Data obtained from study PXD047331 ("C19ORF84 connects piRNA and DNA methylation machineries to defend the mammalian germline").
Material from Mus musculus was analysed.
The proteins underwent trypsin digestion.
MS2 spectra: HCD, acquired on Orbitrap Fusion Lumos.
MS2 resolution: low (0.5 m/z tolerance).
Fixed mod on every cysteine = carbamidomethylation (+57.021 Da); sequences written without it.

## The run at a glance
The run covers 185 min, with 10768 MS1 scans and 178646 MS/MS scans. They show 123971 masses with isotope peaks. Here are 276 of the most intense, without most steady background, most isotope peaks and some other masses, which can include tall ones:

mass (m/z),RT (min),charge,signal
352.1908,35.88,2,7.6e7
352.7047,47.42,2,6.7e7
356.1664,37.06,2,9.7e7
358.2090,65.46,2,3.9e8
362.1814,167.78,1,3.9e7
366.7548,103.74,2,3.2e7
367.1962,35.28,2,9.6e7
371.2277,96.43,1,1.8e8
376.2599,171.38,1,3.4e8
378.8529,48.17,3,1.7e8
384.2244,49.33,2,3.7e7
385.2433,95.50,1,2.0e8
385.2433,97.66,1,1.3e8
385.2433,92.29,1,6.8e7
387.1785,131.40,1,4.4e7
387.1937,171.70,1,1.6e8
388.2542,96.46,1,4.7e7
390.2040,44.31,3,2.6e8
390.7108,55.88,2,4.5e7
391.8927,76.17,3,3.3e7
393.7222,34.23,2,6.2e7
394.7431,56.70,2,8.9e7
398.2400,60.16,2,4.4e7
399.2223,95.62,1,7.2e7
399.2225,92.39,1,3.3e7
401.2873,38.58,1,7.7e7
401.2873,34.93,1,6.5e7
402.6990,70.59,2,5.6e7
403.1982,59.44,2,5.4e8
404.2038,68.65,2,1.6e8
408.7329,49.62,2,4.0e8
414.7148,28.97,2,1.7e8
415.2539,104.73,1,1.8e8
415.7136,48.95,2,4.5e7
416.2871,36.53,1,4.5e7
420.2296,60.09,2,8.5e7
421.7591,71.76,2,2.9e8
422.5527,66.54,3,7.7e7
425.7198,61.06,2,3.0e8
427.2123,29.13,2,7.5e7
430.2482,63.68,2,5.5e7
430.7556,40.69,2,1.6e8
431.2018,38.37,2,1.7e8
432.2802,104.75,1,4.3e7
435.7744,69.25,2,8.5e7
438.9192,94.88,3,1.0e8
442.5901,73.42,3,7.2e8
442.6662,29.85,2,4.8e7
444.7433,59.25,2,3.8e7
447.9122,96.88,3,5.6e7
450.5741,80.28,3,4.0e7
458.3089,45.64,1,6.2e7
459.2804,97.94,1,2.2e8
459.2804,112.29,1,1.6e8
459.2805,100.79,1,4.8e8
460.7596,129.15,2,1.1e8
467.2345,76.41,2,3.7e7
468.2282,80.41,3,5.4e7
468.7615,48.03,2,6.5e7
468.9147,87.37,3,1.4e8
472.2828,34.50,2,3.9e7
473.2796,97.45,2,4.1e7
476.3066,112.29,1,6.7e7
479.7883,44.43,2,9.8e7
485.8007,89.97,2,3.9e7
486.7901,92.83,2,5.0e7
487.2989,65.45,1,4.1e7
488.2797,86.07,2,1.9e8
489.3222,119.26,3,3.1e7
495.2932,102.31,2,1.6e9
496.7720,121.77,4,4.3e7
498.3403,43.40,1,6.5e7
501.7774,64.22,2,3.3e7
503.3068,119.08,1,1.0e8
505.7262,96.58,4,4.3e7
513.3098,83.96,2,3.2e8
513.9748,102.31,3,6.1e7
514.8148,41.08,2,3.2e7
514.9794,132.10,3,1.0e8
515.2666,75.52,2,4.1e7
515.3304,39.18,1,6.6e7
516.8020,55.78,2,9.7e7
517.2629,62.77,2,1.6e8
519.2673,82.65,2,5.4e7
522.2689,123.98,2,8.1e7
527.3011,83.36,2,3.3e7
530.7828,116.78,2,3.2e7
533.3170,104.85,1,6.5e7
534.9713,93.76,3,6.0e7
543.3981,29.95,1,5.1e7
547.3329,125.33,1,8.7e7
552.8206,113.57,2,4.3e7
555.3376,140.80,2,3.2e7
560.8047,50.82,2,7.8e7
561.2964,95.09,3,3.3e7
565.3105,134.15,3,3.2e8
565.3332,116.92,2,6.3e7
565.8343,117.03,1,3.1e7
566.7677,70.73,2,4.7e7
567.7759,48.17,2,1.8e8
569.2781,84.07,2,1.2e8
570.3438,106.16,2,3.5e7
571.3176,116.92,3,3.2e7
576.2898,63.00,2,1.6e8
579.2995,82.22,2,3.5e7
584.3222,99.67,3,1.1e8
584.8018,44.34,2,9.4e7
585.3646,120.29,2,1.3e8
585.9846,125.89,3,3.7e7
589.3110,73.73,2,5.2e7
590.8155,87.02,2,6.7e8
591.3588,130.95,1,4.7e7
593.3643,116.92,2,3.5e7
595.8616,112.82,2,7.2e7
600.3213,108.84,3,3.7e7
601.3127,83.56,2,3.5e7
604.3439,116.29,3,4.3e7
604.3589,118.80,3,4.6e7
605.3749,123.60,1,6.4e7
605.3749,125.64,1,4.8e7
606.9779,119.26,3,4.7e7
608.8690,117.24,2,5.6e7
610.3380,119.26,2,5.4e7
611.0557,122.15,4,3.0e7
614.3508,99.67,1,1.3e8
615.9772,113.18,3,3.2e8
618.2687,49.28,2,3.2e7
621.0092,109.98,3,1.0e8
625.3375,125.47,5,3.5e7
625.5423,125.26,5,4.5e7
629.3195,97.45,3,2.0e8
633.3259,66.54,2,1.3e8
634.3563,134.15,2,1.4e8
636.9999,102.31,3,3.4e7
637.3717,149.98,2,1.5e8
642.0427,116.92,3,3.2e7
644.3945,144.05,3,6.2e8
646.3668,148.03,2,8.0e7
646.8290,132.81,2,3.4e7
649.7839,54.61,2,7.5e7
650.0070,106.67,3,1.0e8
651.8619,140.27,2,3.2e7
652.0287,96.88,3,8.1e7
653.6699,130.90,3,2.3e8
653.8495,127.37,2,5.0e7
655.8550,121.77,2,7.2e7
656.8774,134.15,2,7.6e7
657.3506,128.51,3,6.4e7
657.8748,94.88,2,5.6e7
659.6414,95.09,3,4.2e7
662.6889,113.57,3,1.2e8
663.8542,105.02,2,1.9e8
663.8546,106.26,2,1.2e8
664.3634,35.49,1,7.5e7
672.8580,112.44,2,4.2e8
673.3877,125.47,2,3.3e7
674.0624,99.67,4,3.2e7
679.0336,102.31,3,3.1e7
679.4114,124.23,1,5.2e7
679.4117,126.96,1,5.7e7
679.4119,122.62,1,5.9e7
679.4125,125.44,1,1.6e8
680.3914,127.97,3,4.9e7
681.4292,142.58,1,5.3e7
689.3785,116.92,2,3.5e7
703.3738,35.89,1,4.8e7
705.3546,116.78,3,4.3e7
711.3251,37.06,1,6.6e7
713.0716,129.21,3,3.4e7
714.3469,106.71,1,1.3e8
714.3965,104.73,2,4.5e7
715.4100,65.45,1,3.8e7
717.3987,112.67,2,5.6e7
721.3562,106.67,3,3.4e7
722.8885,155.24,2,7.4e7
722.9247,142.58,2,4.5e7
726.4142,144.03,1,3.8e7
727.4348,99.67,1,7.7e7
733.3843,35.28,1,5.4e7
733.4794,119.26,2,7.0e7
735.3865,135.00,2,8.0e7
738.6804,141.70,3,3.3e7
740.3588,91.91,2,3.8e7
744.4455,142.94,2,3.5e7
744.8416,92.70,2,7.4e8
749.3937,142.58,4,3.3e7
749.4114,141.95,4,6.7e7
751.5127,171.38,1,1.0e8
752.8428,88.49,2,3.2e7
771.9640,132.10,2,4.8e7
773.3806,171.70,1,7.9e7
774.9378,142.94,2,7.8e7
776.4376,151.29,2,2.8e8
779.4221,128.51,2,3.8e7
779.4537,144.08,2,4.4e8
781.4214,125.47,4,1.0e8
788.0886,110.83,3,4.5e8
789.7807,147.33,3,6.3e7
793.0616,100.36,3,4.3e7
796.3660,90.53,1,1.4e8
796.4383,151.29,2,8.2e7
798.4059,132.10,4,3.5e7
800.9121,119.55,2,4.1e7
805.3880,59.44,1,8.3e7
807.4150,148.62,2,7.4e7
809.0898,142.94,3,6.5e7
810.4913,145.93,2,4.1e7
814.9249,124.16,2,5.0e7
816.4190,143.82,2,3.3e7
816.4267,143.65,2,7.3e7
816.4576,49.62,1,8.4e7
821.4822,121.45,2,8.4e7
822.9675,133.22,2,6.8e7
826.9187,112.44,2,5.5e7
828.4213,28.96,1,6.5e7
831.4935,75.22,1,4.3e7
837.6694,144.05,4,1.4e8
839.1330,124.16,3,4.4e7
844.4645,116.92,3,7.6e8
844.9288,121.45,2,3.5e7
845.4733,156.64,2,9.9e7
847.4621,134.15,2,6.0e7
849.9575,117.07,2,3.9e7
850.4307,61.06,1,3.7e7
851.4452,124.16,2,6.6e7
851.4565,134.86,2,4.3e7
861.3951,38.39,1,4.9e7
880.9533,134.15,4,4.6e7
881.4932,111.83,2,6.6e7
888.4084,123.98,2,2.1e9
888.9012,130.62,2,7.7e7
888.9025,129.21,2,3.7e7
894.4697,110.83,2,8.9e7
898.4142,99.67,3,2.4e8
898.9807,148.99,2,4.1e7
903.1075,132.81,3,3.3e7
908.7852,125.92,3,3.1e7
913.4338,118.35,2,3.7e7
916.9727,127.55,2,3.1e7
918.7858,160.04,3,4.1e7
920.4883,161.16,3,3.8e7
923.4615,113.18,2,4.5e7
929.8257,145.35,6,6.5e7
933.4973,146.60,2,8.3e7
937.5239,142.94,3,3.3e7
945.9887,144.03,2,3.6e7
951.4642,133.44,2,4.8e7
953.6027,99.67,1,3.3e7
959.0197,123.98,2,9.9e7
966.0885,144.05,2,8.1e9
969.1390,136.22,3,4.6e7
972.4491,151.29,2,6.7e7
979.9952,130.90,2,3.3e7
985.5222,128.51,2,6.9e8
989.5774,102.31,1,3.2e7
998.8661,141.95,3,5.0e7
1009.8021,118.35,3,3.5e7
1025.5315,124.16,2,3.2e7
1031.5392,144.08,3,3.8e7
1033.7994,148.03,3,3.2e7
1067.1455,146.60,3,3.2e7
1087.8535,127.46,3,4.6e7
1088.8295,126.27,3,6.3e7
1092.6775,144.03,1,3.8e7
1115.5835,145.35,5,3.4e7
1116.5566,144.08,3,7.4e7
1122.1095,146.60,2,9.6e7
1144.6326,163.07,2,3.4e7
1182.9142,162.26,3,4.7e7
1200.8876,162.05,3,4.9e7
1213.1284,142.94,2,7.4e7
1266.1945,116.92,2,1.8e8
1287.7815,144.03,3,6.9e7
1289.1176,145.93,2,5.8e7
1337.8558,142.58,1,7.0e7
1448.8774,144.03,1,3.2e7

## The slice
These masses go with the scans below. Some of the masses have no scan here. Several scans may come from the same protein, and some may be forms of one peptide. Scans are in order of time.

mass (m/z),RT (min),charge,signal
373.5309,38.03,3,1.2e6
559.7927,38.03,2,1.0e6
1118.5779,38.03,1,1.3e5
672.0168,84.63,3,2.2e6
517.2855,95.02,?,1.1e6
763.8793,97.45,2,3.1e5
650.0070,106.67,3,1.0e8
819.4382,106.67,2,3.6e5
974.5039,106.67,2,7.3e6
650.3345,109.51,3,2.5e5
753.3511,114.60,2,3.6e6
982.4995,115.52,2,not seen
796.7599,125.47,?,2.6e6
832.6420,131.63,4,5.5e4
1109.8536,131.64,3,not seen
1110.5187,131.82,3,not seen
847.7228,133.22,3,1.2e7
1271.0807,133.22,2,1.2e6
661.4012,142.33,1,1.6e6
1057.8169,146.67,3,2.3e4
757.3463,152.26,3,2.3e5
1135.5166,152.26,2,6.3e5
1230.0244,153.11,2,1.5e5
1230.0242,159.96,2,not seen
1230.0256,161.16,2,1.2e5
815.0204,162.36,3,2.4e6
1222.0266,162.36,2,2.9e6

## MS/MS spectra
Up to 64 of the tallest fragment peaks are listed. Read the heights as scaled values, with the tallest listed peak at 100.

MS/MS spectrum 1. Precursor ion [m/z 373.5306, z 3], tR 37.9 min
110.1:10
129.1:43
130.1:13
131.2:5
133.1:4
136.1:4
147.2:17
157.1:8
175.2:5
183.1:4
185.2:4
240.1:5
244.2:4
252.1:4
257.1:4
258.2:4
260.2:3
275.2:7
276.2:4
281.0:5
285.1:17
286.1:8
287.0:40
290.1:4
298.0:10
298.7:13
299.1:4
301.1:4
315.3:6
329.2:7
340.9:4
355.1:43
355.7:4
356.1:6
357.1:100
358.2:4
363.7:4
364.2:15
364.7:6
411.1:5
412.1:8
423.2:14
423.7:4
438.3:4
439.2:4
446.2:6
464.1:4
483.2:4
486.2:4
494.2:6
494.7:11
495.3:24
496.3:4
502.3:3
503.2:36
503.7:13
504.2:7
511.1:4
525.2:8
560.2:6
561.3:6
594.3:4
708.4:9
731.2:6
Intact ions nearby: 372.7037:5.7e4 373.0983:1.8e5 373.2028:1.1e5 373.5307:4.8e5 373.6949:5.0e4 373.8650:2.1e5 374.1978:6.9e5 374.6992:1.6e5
What each peak is: 147.2 y1, 275.2 y2, 438.3 y3, 495.3 y4, 594.3 y5, 298.0 y5^2, 708.4 y6, 355.1 y6^2, 503.2 y8^2, 411.1 b3, 525.2 b4, 129.1 y1-H2O, 110.1 immonium H, 136.1 immonium Y, 496.3 y4 iso1
Suggested sequence: LCHNVGYKK
Chance of being right: 0.99

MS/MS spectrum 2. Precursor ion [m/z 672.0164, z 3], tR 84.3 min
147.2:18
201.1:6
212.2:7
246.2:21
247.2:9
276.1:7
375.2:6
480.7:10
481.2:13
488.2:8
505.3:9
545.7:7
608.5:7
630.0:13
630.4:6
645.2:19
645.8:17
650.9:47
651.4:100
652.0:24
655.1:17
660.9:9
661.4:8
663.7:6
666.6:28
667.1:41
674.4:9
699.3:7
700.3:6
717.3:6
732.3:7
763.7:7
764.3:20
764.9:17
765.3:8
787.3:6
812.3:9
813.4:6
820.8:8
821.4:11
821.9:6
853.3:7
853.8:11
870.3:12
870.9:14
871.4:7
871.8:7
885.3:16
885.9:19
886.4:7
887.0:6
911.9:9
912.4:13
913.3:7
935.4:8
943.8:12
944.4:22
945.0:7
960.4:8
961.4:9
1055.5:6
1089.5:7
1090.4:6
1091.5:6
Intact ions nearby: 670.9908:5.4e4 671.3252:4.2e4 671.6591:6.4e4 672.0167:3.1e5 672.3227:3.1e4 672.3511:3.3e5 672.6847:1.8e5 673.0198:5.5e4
What each peak is: 147.2 y1, 246.2 y2, 960.4 y8, 481.2 y8^2, 1089.5 y9, 764.3 y13^2, 870.3 y15^2, 943.8 y16^2, 276.1 b2, 488.2 b4, 699.3 b6, 660.9 b11^2, 885.3 b15^2, 820.8 y14^2 or b14^2
Suggested sequence: KM[+15.9949]VLPNLLEHETM[+15.9949]AEVK
Chance of being right: 0.99

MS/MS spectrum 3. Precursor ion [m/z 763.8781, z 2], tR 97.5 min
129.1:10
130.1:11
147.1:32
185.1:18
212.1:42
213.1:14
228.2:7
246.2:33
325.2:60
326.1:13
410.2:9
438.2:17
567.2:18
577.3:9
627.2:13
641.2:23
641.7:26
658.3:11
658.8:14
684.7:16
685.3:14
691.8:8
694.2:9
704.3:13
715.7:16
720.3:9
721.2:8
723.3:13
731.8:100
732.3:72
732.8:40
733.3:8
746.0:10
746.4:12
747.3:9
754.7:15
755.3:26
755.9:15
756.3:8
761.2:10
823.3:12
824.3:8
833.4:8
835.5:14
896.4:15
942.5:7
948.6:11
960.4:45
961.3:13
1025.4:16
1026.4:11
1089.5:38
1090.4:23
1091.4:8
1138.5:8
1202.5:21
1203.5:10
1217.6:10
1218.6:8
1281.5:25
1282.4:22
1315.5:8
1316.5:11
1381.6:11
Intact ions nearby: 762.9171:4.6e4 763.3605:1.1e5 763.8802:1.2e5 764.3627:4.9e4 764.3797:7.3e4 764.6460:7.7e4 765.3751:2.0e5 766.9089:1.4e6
Compared with scan 2, the neutral mass is about 487.29 Da lighter. Shared peaks include that scan's y1, y2, y8 and y9. Moved by the same mass: scan 2's b6 to 212.1 (b2 here).
What each peak is: 147.1 y1, 246.2 y2, 694.2 y6, 823.3 y7, 960.4 y8, 1089.5 y9, 1202.5 y10, 1315.5 y11, 658.8 y11^2, 212.1 b2, 325.2 b3, 438.2 b4, 567.2 b5, 704.3 b6, 833.4 b7, 1281.5 b11, 129.1 y1-H2O, 130.1 y1-NH3, 228.2 y2-H2O, 942.5 y8-H2O, 410.2 a4, 754.7 precursor-H2O^2, 824.3 y7 iso1, 961.3 y8 iso1, 1090.4 y9 iso1, 1203.5 y10 iso1, 1282.4 b11 iso1
Suggested sequence: PNLLEHETM[+15.9949]AEVK
Chance of being right: 0.99

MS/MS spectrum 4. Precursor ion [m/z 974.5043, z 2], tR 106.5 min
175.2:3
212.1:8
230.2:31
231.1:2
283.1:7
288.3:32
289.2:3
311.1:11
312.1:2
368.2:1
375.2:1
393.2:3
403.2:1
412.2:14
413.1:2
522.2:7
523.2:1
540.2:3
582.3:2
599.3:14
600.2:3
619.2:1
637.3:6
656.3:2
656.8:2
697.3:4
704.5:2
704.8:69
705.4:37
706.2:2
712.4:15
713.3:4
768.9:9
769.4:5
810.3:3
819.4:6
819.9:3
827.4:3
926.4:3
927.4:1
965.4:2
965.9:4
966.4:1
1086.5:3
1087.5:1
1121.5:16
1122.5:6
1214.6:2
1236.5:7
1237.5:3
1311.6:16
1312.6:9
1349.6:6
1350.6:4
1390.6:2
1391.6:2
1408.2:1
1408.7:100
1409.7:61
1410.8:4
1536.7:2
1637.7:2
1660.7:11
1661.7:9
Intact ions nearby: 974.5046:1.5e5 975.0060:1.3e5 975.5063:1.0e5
What each peak is: 175.2 y1, 288.3 y2, 403.2 y3, 599.3 y5, 712.4 y6, 827.4 y7, 926.4 y8, 1086.5 y9, 1214.6 y10, 1311.6 y11, 656.3 y11^2, 1408.7 y12, 704.8 y12^2, 768.9 y13^2, 819.4 y14^2, 311.1 b2, 412.2 b3, 540.2 b4, 637.3 b5, 1121.5 b9, 1236.5 b10, 1349.6 b11, 1660.7 b14, 582.3 y5-NH3, 1390.6 y12-H2O, 1391.6 y12-NH3, 522.2 b4-H2O, 619.2 b5-H2O, 283.1 a2, 965.4 precursor-H2O^2, 413.1 b3 iso1, 600.2 y5 iso1, 713.3 y6 iso1, 927.4 y8 iso1, 1087.5 y9 iso1, 1122.5 b9 iso1, 1237.5 b10 iso1, 1312.6 y11 iso1, 1350.6 b11 iso1, 1409.7 y12 iso1, 1661.7 b14 iso1
Suggested sequence: FYTKPPQCVDIPVDLR
Chance of being right: 0.99

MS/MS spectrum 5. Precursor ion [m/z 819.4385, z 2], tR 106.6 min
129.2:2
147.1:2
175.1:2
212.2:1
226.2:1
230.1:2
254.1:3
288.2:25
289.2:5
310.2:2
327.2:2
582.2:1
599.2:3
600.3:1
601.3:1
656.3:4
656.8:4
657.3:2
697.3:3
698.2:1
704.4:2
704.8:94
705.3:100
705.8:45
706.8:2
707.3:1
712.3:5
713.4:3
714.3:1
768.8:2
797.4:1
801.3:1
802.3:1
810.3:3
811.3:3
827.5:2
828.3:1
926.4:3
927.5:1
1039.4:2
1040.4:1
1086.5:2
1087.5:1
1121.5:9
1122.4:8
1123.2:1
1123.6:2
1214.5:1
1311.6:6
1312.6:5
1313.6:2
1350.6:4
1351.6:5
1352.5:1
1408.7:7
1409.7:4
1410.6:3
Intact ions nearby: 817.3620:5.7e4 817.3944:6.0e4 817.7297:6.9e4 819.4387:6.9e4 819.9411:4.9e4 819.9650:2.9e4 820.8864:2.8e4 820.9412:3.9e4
Relative to scan 4, the neutral mass is about 310.13 Da lighter. The two peak together, so the shorter may have broken off the longer in the ion source. Shared peaks include scan 4's y1, y2, y5, y11, y12 and y12^2. Moved by the same mass: scan 4's b4 to 230.1 (b2 here), b9 to 811.3 (b7 here), b10 to 926.4 (b8 here), b14 to 1350.6 (b12 here).
What each peak is: 175.1 y1, 288.2 y2, 599.2 y5, 1311.6 y11, 656.8 y11^2, 1408.7 y12, 705.3 y12^2, 230.1 b2, 811.3 b7, 926.4 b8, 1350.6 b12, 310.2 b3-NH3, 600.3 y5 iso1, 927.5 b8 iso1, 1312.6 y11 iso1, 1409.7 y12 iso1
Suggested sequence: TKPPQCVDIPVDLR
Chance of being right: 0.99

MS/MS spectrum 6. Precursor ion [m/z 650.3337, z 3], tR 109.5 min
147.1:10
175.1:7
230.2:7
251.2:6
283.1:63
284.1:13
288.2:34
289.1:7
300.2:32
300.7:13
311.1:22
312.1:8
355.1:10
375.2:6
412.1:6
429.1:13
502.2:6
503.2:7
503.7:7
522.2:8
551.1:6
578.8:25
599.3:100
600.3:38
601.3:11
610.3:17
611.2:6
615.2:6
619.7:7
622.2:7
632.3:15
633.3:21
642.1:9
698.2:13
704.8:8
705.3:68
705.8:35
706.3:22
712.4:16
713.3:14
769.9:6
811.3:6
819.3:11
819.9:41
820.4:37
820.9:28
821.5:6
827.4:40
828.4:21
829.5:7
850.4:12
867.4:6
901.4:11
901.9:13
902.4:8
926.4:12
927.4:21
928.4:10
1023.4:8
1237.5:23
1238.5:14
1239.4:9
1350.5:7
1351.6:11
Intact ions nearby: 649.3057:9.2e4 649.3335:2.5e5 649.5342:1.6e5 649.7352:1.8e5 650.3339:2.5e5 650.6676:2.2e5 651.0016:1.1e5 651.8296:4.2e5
Compared with scan 4, the neutral mass is about 0.99 Da heavier. Shared peaks include scan 4's y1, y2, y5, y6, y7, y8, y12^2 and y14^2.
What each peak is: 175.1 y1, 288.2 y2, 502.2 y4, 599.3 y5, 300.2 y5^2, 712.4 y6, 827.4 y7, 926.4 y8, 705.3 y12^2, 769.9 y13^2, 819.9 y14^2, 901.9 y15^2, 311.1 b2, 412.1 b3, 1023.4 b8, 1237.5 b10, 619.7 b10^2, 1350.5 b11, 522.2 b4-H2O, 503.2 b8-H2O^2, 610.3 b10-H2O^2, 283.1 a2, 600.3 y5 iso1, 828.4 y7 iso1, 1238.5 b10 iso1
Suggested sequence: FYTKPPQ[+0.9840]CVDIPVDLR
Chance of being right: 0.95

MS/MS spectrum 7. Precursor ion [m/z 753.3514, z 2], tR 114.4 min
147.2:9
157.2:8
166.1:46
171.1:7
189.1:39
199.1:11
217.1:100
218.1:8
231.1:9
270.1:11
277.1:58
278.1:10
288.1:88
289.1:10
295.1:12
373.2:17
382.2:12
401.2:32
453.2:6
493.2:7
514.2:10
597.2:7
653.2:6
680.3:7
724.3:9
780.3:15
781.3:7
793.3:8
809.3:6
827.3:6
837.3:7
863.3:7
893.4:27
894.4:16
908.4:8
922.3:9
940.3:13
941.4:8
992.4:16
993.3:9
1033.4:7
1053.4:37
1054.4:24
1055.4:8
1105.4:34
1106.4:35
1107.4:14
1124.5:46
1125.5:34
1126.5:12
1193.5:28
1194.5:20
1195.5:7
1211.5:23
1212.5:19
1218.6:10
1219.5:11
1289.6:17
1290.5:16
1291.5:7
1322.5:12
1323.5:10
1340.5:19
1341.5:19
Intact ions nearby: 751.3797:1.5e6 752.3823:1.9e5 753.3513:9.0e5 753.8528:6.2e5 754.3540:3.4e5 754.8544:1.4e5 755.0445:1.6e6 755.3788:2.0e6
What each peak is: 166.1 y1, 295.1 y2, 382.2 y3, 453.2 y4, 863.3 y7, 992.4 y8, 1105.4 y9, 1218.6 y10, 1289.6 y11, 217.1 b2, 288.1 b3, 401.2 b4, 514.2 b5, 780.3 b7, 893.4 b8, 1053.4 b9, 1124.5 b10, 1211.5 b11, 1340.5 b12, 199.1 b2-H2O, 270.1 b3-H2O, 1106.4 b10-H2O, 1193.5 b11-H2O, 597.2 b11-H2O^2, 1322.5 b12-H2O, 189.1 a2, 373.2 a4, 781.3 b7 iso1, 894.4 b8 iso1, 993.3 y8 iso1, 1054.4 b9 iso1, 1107.4 b10-H2O iso1, 1125.5 b10 iso1, 1194.5 b11-H2O iso1, 1212.5 b11 iso1, 1290.5 y11 iso1, 1323.5 b12-H2O iso1, 1341.5 b12 iso1
Suggested sequence: SEAIIEHLCASEF
Chance of being right: 0.99

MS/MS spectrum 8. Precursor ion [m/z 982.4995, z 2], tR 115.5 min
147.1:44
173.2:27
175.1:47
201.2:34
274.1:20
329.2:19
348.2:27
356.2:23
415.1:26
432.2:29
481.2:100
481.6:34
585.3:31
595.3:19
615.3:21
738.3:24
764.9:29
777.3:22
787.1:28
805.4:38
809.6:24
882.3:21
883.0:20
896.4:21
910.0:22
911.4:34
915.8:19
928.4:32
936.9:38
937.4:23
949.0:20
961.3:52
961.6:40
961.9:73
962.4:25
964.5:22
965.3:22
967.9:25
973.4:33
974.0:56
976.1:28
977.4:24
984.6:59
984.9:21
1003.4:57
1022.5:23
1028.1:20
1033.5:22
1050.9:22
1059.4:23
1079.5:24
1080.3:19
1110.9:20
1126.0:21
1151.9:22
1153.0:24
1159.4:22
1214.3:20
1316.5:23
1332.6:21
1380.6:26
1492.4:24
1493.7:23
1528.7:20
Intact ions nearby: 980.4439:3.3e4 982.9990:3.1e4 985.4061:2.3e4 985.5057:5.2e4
What each peak is: 175.1 y1, 432.2 y3, 595.3 y4, 805.4 y6, 961.3 y7, 882.3 y14^2, 201.2 b2, 348.2 b3, 615.3 b6, 1003.4 b9, 415.1 y3-NH3, 1059.4 y8-NH3, 1332.6 y10-NH3, 1528.7 y12-NH3, 173.2 a2, 974.0 precursor-H2O^2
Suggested sequence: SLFAPVCLDRPIYPCR
Chance of being right: 0.99

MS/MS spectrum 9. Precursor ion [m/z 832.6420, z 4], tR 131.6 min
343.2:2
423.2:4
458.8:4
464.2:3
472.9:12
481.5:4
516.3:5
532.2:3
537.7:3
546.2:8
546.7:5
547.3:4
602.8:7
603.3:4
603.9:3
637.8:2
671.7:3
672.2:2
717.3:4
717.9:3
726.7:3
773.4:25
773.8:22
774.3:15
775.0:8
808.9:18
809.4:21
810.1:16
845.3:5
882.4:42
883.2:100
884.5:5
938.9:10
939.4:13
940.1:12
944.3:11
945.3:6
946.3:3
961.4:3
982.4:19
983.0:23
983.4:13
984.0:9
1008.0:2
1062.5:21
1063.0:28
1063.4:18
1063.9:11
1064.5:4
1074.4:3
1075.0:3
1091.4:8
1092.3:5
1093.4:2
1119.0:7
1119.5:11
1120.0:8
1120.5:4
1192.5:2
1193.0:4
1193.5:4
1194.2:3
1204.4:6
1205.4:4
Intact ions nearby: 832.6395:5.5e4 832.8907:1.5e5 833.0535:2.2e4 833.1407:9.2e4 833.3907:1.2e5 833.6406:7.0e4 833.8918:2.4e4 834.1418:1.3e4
What each peak is: 961.4 y7, 773.4 y12^2, 809.4 y13^2, 882.4 y14^2, 939.4 y15^2, 983.0 y16^2, 1063.0 y17^2, 1119.5 y18^2, 717.3 b6, 845.3 b7, 423.2 b7^2, 944.3 b8, 472.9 b8^2, 1091.4 b9, 546.2 b9^2, 1204.4 b10, 602.8 b10^2, 1074.4 b9-NH3, 945.3 b8 iso1, 1092.3 b9 iso1, 1205.4 b10 iso1
Suggested sequence: NCHM[+15.9949]GTQVFLCSLFAPVCLDRPIYPCR
Chance of being right: 0.90

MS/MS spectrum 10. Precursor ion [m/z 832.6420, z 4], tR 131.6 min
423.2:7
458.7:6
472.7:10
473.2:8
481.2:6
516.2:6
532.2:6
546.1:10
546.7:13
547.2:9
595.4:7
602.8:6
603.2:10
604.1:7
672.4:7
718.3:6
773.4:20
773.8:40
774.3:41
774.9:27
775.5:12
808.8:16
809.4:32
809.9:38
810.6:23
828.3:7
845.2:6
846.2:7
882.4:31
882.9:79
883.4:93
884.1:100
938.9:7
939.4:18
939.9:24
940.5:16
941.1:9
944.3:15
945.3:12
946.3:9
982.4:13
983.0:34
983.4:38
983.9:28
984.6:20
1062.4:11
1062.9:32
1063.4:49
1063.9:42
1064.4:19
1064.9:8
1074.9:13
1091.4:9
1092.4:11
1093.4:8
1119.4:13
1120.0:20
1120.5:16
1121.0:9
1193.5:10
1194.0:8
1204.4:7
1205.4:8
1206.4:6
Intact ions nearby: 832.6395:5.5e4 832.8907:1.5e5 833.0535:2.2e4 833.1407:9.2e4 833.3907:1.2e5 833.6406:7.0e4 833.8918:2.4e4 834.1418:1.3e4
The same precursor as scan 9 and at about the same time. Shared peaks include that scan's b10^2, y12^2, y13^2, y14^2, y15^2, y16^2, y17^2 and y18^2.
What each peak is: 481.2 y7^2, 773.4 y12^2, 809.4 y13^2, 882.4 y14^2, 939.4 y15^2, 983.0 y16^2, 1062.9 y17^2, 1119.4 y18^2, 845.2 b7, 423.2 b7^2, 944.3 b8, 472.7 b8^2, 1091.4 b9, 546.1 b9^2, 1204.4 b10, 602.8 b10^2
Suggested sequence: NCHM[+15.9949]GTQVFLCSLFAPVCLDRPIYPCR
Chance of being right: 0.90

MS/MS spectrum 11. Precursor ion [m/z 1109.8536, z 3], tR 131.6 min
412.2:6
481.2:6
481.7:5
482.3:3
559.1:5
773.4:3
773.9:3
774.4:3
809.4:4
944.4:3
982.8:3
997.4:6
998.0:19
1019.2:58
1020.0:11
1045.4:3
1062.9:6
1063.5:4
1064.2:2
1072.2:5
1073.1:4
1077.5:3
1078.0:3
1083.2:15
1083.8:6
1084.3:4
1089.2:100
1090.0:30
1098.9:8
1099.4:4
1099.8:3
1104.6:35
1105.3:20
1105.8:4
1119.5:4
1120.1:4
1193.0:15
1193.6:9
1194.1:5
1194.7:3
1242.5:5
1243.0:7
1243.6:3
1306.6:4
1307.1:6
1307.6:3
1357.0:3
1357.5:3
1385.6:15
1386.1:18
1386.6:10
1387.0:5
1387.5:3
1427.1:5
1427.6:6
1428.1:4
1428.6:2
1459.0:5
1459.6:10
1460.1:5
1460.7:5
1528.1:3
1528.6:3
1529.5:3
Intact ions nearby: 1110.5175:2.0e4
What each peak is: 1193.0 y19^2, 1357.0 y22^2, 1385.6 y23^2, 412.2 b3, 559.1 b4, 944.4 b8
Suggested sequence: NCHM[+15.9949]GTQVFLCSLFAPVCLDRPIYPCR
Chance of being right: 0.90

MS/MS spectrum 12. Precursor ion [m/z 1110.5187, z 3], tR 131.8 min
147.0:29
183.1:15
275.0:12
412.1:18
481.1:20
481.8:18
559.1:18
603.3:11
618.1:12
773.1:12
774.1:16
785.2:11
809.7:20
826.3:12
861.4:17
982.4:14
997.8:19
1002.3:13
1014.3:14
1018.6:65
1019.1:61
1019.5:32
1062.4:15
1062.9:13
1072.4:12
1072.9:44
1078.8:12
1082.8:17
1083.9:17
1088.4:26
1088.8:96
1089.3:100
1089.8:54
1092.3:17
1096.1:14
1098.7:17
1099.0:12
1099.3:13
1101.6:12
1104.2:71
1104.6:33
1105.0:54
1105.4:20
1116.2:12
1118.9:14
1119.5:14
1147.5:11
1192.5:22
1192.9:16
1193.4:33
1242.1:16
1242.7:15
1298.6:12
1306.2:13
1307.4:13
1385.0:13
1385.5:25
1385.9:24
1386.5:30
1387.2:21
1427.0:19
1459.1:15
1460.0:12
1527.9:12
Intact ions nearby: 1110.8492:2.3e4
What each peak is: 982.4 y16^2, 1062.4 y17^2, 1119.5 y18^2, 1192.5 y19^2, 1242.1 y20^2, 1306.2 y21^2, 1385.5 y23^2, 1459.1 y24^2, 1018.6 y25^3, 275.0 b2, 412.1 b3, 559.1 b4, 1104.2 precursor-H2O^3
Suggested sequence: NCHM[+15.9949]GTQVFLCSLFAPVCLDRPIYPCR selected as M+2
Chance of being right: 0.85
Alternatives: NCHM[+15.9949]GTQ[+0.9840]VFLCSLFAPVCLDRPIYPCR selected as M+1 [0.05]
The 1 Da shift has two readings: isotope or deamidation.

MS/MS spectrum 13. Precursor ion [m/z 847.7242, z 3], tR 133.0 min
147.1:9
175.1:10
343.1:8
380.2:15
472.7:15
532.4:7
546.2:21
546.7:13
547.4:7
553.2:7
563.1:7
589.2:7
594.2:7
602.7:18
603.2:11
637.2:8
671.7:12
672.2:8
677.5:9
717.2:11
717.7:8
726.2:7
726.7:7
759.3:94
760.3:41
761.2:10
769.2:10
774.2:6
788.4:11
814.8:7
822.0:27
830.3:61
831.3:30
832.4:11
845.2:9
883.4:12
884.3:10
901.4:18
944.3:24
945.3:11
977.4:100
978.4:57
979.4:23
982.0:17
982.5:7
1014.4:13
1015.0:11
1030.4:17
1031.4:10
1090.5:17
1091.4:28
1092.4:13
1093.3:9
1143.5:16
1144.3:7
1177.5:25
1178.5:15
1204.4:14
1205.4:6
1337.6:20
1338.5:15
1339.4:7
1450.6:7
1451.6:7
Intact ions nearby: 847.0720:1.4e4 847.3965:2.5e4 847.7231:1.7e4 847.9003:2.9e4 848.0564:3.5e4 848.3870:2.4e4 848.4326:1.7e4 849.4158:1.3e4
Compared with scan 9, the neutral mass is about 786.39 Da lighter. Shared peaks include scan 9's b6, b7, b8, b8^2, b9, b9^2, b10 and b10^2. Moved by the same mass, divided by the ion's charge: that scan's y7 to 175.1 (y1 here), y12^2 to 380.2 (y6^2 here).
What each peak is: 175.1 y1, 563.1 y4, 759.3 y6, 380.2 y6^2, 830.3 y7, 977.4 y8, 1090.5 y9, 1177.5 y10, 589.2 y10^2, 1337.6 y11, 1450.6 y12, 717.2 b6, 845.2 b7, 944.3 b8, 472.7 b8^2, 1091.4 b9, 546.7 b9^2, 1204.4 b10, 602.7 b10^2, 726.2 b12^2, 883.4 b15-NH3^2 or b15-H2O^2, 760.3 y6 iso1, 831.3 y7 iso1, 945.3 b8 iso1, 978.4 y8 iso1, 1092.4 b9 iso1, 1178.5 y10 iso1, 1205.4 b10 iso1, 1338.5 y11 iso1
Suggested sequence: NCHM[+15.9949]GTQVFLCSLFAPVCLDR
Chance of being right: 0.99

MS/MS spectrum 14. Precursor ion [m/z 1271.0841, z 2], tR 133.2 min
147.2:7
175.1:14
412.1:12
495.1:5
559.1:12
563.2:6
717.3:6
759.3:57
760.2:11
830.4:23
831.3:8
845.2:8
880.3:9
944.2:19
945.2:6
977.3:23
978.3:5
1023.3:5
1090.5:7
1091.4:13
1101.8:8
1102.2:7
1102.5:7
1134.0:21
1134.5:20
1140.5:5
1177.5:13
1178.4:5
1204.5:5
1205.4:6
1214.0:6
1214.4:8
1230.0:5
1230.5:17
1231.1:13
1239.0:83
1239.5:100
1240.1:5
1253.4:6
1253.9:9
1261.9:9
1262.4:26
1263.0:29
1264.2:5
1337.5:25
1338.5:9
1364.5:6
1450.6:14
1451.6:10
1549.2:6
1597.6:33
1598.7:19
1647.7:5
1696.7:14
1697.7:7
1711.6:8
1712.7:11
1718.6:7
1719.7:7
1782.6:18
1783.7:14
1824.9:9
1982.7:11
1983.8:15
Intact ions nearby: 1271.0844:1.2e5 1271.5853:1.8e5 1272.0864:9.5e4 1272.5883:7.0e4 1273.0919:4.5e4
The same neutral mass as scan 13, at another charge and at about the same time. The peaks in common include that scan's y4, y6, y7, y8, y9, y10, y11 and y12.
What each peak is: 175.1 y1, 563.2 y4, 759.3 y6, 830.4 y7, 977.3 y8, 1090.5 y9, 1177.5 y10, 1337.5 y11, 1450.6 y12, 1597.6 y13, 1696.7 y14, 1824.9 y15, 1982.7 y17, 1134.0 y19^2, 1214.4 y20^2, 412.1 b3, 559.1 b4, 845.2 b7, 944.2 b8, 1091.4 b9, 1204.5 b10, 1364.5 b11, 1711.6 b14, 1782.6 b15, 1261.9 precursor-H2O^2, 1263.0 precursor-NH3^2, 760.2 y6 iso1, 831.3 y7 iso1, 945.2 b8 iso1, 978.3 y8 iso1, 1178.4 y10 iso1, 1338.5 y11 iso1, 1598.7 y13 iso1, 1697.7 y14 iso1, 1783.7 b15 iso1, 1983.8 y17 iso1
Suggested sequence: NCHM[+15.9949]GTQVFLCSLFAPVCLDR
Chance of being right: 0.99

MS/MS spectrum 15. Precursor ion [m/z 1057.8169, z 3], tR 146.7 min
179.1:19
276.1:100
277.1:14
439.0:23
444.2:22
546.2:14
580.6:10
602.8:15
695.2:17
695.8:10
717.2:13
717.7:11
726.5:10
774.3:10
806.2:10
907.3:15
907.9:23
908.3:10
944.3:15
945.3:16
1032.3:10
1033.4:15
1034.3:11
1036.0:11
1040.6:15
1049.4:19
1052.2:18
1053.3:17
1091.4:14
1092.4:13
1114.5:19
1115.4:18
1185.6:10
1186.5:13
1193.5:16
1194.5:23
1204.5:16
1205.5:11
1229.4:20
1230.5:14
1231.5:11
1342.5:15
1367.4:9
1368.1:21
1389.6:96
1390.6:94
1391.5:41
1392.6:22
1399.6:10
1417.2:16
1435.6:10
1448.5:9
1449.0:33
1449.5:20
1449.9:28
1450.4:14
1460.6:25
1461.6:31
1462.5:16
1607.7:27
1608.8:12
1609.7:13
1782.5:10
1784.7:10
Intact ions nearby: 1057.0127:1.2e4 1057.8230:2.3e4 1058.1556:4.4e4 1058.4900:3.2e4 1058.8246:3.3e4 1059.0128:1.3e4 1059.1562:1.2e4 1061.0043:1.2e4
Compared with scan 9, the neutral mass is about 156.11 Da lighter. Recurring here: scan 9's b6, b8, b9, b9^2, b10 and b10^2. Moved by the same mass, divided by the ion's charge: scan 9's y12^2 to 695.2 (y11^2 here).
What each peak is: 179.1 y1, 276.1 y2, 439.0 y3, 1033.4 y8, 1193.5 y9, 1389.6 y11, 695.2 y11^2, 1460.6 y12, 1607.7 y13, 1114.5 y18^2, 1449.5 y24^2, 717.2 b6, 944.3 b8, 1091.4 b9, 546.2 b9^2, 1204.5 b10, 602.8 b10^2, 726.5 b12^2, 1782.5 b15, 1367.4 b23^2, 1448.5 b24^2, 1186.5 b10-H2O, 1034.3 y8 iso1, 1205.5 b10 iso1, 1390.6 y11 iso1, 1608.8 y13 iso1
Suggested sequence: NCHM[+15.9949]GTQVFLCSLFAPVCLDRPIYPC
Chance of being right: 0.99

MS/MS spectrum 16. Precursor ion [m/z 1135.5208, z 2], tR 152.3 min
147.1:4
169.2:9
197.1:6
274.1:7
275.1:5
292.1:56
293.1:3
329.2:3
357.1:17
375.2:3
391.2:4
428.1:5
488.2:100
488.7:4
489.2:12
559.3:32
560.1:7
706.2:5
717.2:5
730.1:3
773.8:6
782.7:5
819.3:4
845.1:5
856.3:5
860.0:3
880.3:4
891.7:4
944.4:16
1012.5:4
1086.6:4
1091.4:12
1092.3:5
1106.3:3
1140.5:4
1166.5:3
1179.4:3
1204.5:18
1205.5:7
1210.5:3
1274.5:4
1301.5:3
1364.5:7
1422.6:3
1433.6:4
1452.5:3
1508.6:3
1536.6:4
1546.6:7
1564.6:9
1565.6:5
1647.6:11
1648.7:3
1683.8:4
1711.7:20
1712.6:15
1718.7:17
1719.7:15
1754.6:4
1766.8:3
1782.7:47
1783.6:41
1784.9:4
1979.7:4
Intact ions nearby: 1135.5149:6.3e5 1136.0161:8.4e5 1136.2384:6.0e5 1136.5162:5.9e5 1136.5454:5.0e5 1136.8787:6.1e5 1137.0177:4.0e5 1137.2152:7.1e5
Against scan 13, this peptide measures about 271.12 Da lighter. Shared peaks include that scan's b6, b7, b8, b9 and b10. Moved by the same mass: scan 13's y4 to 292.1 (y2 here), y6 to 488.2 (y4 here), y7 to 559.3 (y5 here), y8 to 706.2 (y6 here), y9 to 819.3 (y7 here).
What each peak is: 292.1 y2, 391.2 y3, 488.2 y4, 559.3 y5, 706.2 y6, 819.3 y7, 717.2 b6, 845.1 b7, 944.4 b8, 1091.4 b9, 1204.5 b10, 1364.5 b11, 1564.6 b13, 1711.7 b14, 1782.7 b15, 274.1 y2-H2O, 1433.6 b12-H2O, 1546.6 b13-H2O, 1754.6 a15, 560.1 y5 iso1, 1092.3 b9 iso1, 1205.5 b10 iso1, 1565.6 b13 iso1, 1712.6 b14 iso1, 1783.6 b15 iso1
Suggested sequence: NCHM[+15.9949]GTQVFLCSLFAPVCL
Chance of being right: 0.98

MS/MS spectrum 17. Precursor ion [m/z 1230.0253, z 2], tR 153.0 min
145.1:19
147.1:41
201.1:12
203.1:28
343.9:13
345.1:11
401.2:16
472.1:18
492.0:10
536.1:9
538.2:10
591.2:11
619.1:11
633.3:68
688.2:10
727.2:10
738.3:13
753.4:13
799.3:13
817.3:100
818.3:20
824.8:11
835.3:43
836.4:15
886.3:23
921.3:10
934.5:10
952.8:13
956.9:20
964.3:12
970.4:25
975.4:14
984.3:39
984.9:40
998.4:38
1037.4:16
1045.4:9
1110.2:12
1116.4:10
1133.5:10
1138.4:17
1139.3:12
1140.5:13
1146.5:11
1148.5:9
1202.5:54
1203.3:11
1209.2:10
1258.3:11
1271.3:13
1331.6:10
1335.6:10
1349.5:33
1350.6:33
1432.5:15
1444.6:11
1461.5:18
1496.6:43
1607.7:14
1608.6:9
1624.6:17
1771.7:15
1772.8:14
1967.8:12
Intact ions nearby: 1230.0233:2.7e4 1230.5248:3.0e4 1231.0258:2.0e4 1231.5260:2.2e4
What each peak is: 147.1 y1, 835.3 y6, 998.4 y7, 1202.5 y9, 1349.5 y10, 1496.6 y11, 1771.7 y13, 886.3 y13^2, 1967.8 y15, 984.9 y15^2, 203.1 b2, 492.0 b4, 688.2 b6, 1110.2 b9, 1461.5 b12, 1331.6 y10-H2O, 975.4 y15-H2O^2, 817.3 y6-H2O or b7-H2O, 1624.6 b13 or y12, 836.4 y6 iso1, 1350.6 y10 iso1, 1772.8 y13 iso1
Suggested sequence: DSCEPVM[+15.9949]QFFGFYWPEM[+31.9898]LK
Chance of being right: 0.50
Alternatives: DSCEPVM[+15.9949]QFFGFYW[+31.9898]PEMLK [0.40]; other [0.10]
The site of the modification is ambiguous.

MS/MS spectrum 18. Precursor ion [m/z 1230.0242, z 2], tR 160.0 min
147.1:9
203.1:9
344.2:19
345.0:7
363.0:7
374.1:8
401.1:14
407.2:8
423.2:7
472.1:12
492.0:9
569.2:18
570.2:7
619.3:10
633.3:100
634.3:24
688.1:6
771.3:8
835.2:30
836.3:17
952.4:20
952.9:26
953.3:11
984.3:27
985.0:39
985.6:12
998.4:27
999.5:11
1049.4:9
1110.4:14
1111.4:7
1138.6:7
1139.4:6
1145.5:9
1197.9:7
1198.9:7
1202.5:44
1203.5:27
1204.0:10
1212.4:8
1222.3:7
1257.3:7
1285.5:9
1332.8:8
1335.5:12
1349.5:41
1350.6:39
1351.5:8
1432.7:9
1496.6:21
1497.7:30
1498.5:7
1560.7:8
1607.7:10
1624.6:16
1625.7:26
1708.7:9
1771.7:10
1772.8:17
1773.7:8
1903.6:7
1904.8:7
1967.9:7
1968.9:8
What each peak is: 147.1 y1, 423.2 y3, 998.4 y7, 1145.5 y8, 1202.5 y9, 1349.5 y10, 1496.6 y11, 1771.7 y13, 1967.9 y15, 985.0 y15^2, 1049.4 y16^2, 203.1 b2, 363.0 b3, 492.0 b4, 688.1 b6, 835.2 b7, 1110.4 b9, 1257.3 b10, 1624.6 b13, 836.3 b7 iso1, 999.5 y7 iso1, 1111.4 b9 iso1, 1203.5 y9 iso1, 1350.6 y10 iso1, 1968.9 y15 iso1
Suggested sequence: DSCEPVM[+15.9949]QFFGFYWPEM[+31.9898]LK
Chance of being right: 0.80
Alternatives: DSCEPVM[+15.9949]QFFGFYW[+31.9898]PEMLK [0.05]; other [0.15]
The site of the modification is ambiguous.

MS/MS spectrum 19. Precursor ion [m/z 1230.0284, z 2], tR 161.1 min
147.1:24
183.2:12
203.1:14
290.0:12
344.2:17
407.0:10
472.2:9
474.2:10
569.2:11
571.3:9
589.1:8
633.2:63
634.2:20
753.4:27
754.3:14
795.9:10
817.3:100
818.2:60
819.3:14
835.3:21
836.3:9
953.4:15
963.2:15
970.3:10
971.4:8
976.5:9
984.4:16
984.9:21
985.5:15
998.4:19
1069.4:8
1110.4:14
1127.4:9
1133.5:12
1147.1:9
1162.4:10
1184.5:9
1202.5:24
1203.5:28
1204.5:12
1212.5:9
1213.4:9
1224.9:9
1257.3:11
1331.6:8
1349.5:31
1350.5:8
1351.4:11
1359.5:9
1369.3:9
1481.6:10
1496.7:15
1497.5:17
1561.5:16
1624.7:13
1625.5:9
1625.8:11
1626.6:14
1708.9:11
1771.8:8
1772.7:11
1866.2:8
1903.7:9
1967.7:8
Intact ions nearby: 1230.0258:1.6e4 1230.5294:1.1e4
What each peak is: 147.1 y1, 998.4 y7, 1202.5 y9, 1349.5 y10, 1496.7 y11, 1771.8 y13, 1967.7 y15, 984.4 y15^2, 203.1 b2, 589.1 b5, 963.2 b8, 1110.4 b9, 1257.3 b10, 1184.5 y9-H2O, 1331.6 y10-H2O, 474.2 b4-H2O, 571.3 b5-H2O, 817.3 b7-H2O, 835.3 b7 or y6, 1624.7 y12 or b13, 818.2 b7-H2O iso1, 1350.5 y10 iso1, 1497.5 y11 iso1, 1772.7 y13 iso1
Suggested sequence: DSCEPVM[+15.9949]QFFGFYWPEM[+31.9898]LK
Chance of being right: 0.50
Alternatives: DSCEPVM[+15.9949]QFFGFYW[+31.9898]PEMLK [0.35]; other [0.15]
The site of the modification is ambiguous.

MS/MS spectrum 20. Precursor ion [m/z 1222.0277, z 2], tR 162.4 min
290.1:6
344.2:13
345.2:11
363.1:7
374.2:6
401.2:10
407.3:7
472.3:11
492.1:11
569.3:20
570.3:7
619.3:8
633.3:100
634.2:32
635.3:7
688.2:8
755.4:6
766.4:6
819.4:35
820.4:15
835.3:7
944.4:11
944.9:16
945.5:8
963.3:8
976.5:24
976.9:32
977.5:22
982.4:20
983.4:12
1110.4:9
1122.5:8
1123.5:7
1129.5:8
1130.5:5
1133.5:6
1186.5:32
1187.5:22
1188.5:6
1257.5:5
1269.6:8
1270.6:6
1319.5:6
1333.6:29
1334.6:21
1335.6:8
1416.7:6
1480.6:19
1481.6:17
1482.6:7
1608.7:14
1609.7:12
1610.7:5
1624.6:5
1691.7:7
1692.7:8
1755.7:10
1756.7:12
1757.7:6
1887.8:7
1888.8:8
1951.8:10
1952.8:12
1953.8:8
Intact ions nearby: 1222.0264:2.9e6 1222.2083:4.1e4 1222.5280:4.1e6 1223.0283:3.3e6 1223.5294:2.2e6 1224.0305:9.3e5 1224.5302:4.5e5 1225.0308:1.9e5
What each peak is: 407.3 y3, 633.3 y5, 819.4 y6, 982.4 y7, 1129.5 y8, 1186.5 y9, 1333.6 y10, 1480.6 y11, 1608.7 y12, 1755.7 y13, 1951.8 y15, 976.9 y15^2, 363.1 b3, 492.1 b4, 688.2 b6, 835.3 b7, 963.3 b8, 1110.4 b9, 1257.5 b10, 1624.6 b13, 634.2 y5 iso1, 820.4 y6 iso1, 983.4 y7 iso1, 1130.5 y8 iso1, 1187.5 y9 iso1, 1334.6 y10 iso1, 1481.6 y11 iso1, 1609.7 y12 iso1, 1756.7 y13 iso1, 1952.8 y15 iso1
Suggested sequence: DSCEPVM[+15.9949]QFFGFYWPEM[+15.9949]LK
Chance of being right: 0.99

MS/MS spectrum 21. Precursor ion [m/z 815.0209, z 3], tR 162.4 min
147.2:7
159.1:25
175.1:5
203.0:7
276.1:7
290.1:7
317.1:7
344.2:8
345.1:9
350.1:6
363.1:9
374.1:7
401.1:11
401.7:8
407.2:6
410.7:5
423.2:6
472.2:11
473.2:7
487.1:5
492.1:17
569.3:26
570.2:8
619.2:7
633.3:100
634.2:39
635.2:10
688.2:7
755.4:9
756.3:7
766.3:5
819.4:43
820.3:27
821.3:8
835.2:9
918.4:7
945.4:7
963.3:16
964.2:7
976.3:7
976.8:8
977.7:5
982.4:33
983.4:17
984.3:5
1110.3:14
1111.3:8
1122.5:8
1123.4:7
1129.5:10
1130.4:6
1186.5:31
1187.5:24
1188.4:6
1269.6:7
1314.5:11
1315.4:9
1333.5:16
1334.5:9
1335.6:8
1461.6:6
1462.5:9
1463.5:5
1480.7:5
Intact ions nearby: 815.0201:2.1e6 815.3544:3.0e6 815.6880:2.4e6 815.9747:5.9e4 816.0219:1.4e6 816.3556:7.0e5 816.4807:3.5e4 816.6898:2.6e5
The same neutral mass as scan 20, at another charge and at about the same time. Shared peaks include that scan's y3, y5, y6, y7, y8, y9, y10 and y11.
What each peak is: 147.2 y1, 407.2 y3, 633.3 y5, 317.1 y5^2, 819.4 y6, 982.4 y7, 1129.5 y8, 1186.5 y9, 1333.5 y10, 1480.7 y11, 976.3 y15^2, 203.0 b2, 363.1 b3, 492.1 b4, 688.2 b6, 835.2 b7, 963.3 b8, 1110.3 b9, 1314.5 b11, 1461.6 b12, 345.1 b3-H2O, 175.1 a2, 159.1 immonium W, 634.2 y5 iso1, 820.3 y6 iso1, 964.2 b8 iso1, 983.4 y7 iso1, 1111.3 b9 iso1, 1130.4 y8 iso1, 1187.5 y9 iso1, 1315.4 b11 iso1, 1334.5 y10 iso1
Suggested sequence: DSCEPVM[+15.9949]QFFGFYWPEM[+15.9949]LK
Chance of being right: 0.99

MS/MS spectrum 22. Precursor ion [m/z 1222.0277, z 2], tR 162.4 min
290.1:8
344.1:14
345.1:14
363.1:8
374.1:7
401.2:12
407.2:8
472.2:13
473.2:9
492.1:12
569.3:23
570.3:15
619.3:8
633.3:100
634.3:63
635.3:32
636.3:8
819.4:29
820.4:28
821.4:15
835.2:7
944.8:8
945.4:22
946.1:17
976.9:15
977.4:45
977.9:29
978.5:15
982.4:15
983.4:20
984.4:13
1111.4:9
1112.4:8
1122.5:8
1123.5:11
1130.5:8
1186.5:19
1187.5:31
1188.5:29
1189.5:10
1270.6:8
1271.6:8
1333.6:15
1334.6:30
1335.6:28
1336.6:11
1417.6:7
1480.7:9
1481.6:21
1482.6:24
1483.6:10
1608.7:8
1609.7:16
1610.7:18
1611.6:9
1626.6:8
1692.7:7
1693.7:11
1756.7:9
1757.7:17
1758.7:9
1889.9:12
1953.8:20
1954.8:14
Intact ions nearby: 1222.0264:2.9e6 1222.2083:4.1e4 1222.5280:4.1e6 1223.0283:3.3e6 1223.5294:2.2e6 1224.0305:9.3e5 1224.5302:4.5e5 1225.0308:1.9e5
The same precursor as scan 20 and at about the same time. Recurring here: that scan's y5, y6, y7, y9, y10, y11, y12 and y15^2.
What each peak is: 407.2 y3, 633.3 y5, 819.4 y6, 982.4 y7, 1186.5 y9, 1333.6 y10, 1480.7 y11, 1608.7 y12, 976.9 y15^2, 363.1 b3, 492.1 b4, 835.2 b7, 345.1 b3-H2O, 945.4 b8-H2O, 946.1 b8-NH3, 1889.9 b15-H2O
Suggested sequence: DSCEPVM[+15.9949]QFFGFYWPEM[+15.9949]LK
Chance of being right: 0.99

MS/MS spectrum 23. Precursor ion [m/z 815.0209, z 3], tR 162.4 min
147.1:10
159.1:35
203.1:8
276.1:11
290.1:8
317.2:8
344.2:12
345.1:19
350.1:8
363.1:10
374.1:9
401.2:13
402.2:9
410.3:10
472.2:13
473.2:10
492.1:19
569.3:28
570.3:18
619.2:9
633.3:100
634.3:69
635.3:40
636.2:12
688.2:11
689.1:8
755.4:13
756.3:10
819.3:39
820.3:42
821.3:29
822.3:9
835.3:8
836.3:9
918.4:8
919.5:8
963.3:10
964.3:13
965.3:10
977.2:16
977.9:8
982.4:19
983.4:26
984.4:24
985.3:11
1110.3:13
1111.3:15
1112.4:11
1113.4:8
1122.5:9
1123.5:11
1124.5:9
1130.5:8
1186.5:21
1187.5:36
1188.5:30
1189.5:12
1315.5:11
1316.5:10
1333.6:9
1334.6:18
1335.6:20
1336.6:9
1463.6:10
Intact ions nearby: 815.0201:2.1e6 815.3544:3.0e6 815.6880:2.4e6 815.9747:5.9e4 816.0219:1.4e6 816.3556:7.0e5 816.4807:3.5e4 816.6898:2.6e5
Same precursor as scan 21 and at about the same time. Shared peaks include scan 21's b9, y1, y5, y5^2, y6, y7, y9 and y10.
What each peak is: 147.1 y1, 633.3 y5, 317.2 y5^2, 819.3 y6, 410.3 y6^2, 982.4 y7, 1186.5 y9, 1333.6 y10, 203.1 b2, 363.1 b3, 492.1 b4, 688.2 b6, 835.3 b7, 963.3 b8, 1110.3 b9, 345.1 b3-H2O, 159.1 immonium W
Suggested sequence: DSCEPVM[+15.9949]QFFGFYWPEM[+15.9949]LK
Chance of being right: 0.99

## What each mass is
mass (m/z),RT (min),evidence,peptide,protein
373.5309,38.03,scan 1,LCHNVGYKK,Sfrp1
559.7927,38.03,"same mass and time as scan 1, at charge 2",LCHNVGYKK,Sfrp1
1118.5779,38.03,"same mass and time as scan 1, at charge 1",LCHNVGYKK,Sfrp1
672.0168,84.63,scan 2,KM[+15.9949]VLPNLLEHETM[+15.9949]AEVK,Sfrp1
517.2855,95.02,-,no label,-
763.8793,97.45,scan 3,PNLLEHETM[+15.9949]AEVK,Sfrp1
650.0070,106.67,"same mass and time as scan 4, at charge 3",FYTKPPQCVDIPVDLR,Sfrp1
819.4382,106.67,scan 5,TKPPQCVDIPVDLR,Sfrp1
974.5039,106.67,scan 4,FYTKPPQCVDIPVDLR,Sfrp1
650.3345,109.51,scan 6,FYTKPPQ[+0.9840]CVDIPVDLR,Sfrp1
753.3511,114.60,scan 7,SEAIIEHLCASEF,Sfrp1
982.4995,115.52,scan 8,SLFAPVCLDRPIYPCR,Sfrp1 (or a close relative)
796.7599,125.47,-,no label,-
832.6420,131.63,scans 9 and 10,NCHM[+15.9949]GTQVFLCSLFAPVCLDRPIYPCR,Sfrp1
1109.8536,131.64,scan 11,NCHM[+15.9949]GTQVFLCSLFAPVCLDRPIYPCR,Sfrp1
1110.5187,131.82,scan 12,NCHM[+15.9949]GTQVFLCSLFAPVCLDRPIYPCR selected as M+2,Sfrp1
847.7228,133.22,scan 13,NCHM[+15.9949]GTQVFLCSLFAPVCLDR,Sfrp1
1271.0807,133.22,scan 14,NCHM[+15.9949]GTQVFLCSLFAPVCLDR,Sfrp1
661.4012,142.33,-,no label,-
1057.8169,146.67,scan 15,NCHM[+15.9949]GTQVFLCSLFAPVCLDRPIYPC,Sfrp1
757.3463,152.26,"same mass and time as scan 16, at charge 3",NCHM[+15.9949]GTQVFLCSLFAPVCL,Sfrp1
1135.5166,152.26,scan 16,NCHM[+15.9949]GTQVFLCSLFAPVCL,Sfrp1
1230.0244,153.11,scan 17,DSCEPVM[+15.9949]QFFGFYWPEM[+31.9898]LK (site uncertain),Sfrp1
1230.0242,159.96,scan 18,DSCEPVM[+15.9949]QFFGFYWPEM[+31.9898]LK (site uncertain),Sfrp1
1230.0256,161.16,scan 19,DSCEPVM[+15.9949]QFFGFYWPEM[+31.9898]LK (site uncertain),Sfrp1
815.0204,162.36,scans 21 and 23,DSCEPVM[+15.9949]QFFGFYWPEM[+15.9949]LK,Sfrp1
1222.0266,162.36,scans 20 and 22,DSCEPVM[+15.9949]QFFGFYWPEM[+15.9949]LK,Sfrp1

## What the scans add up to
- Scans 1, 2, 3, 4, 5, 6, 7, 8, 9, 10, 11, 12, 13, 14, 15, 16, 17, 18, 19, 20, 21, 22 and 23: 12 peptides of Secreted frizzled-related protein 1 (Sfrp1, Q8C4U3). These scans cover residues 51-91, 104-130, 138-156 and 195-207 of its 314 residues. 1 of the peptides could also come from a close relative.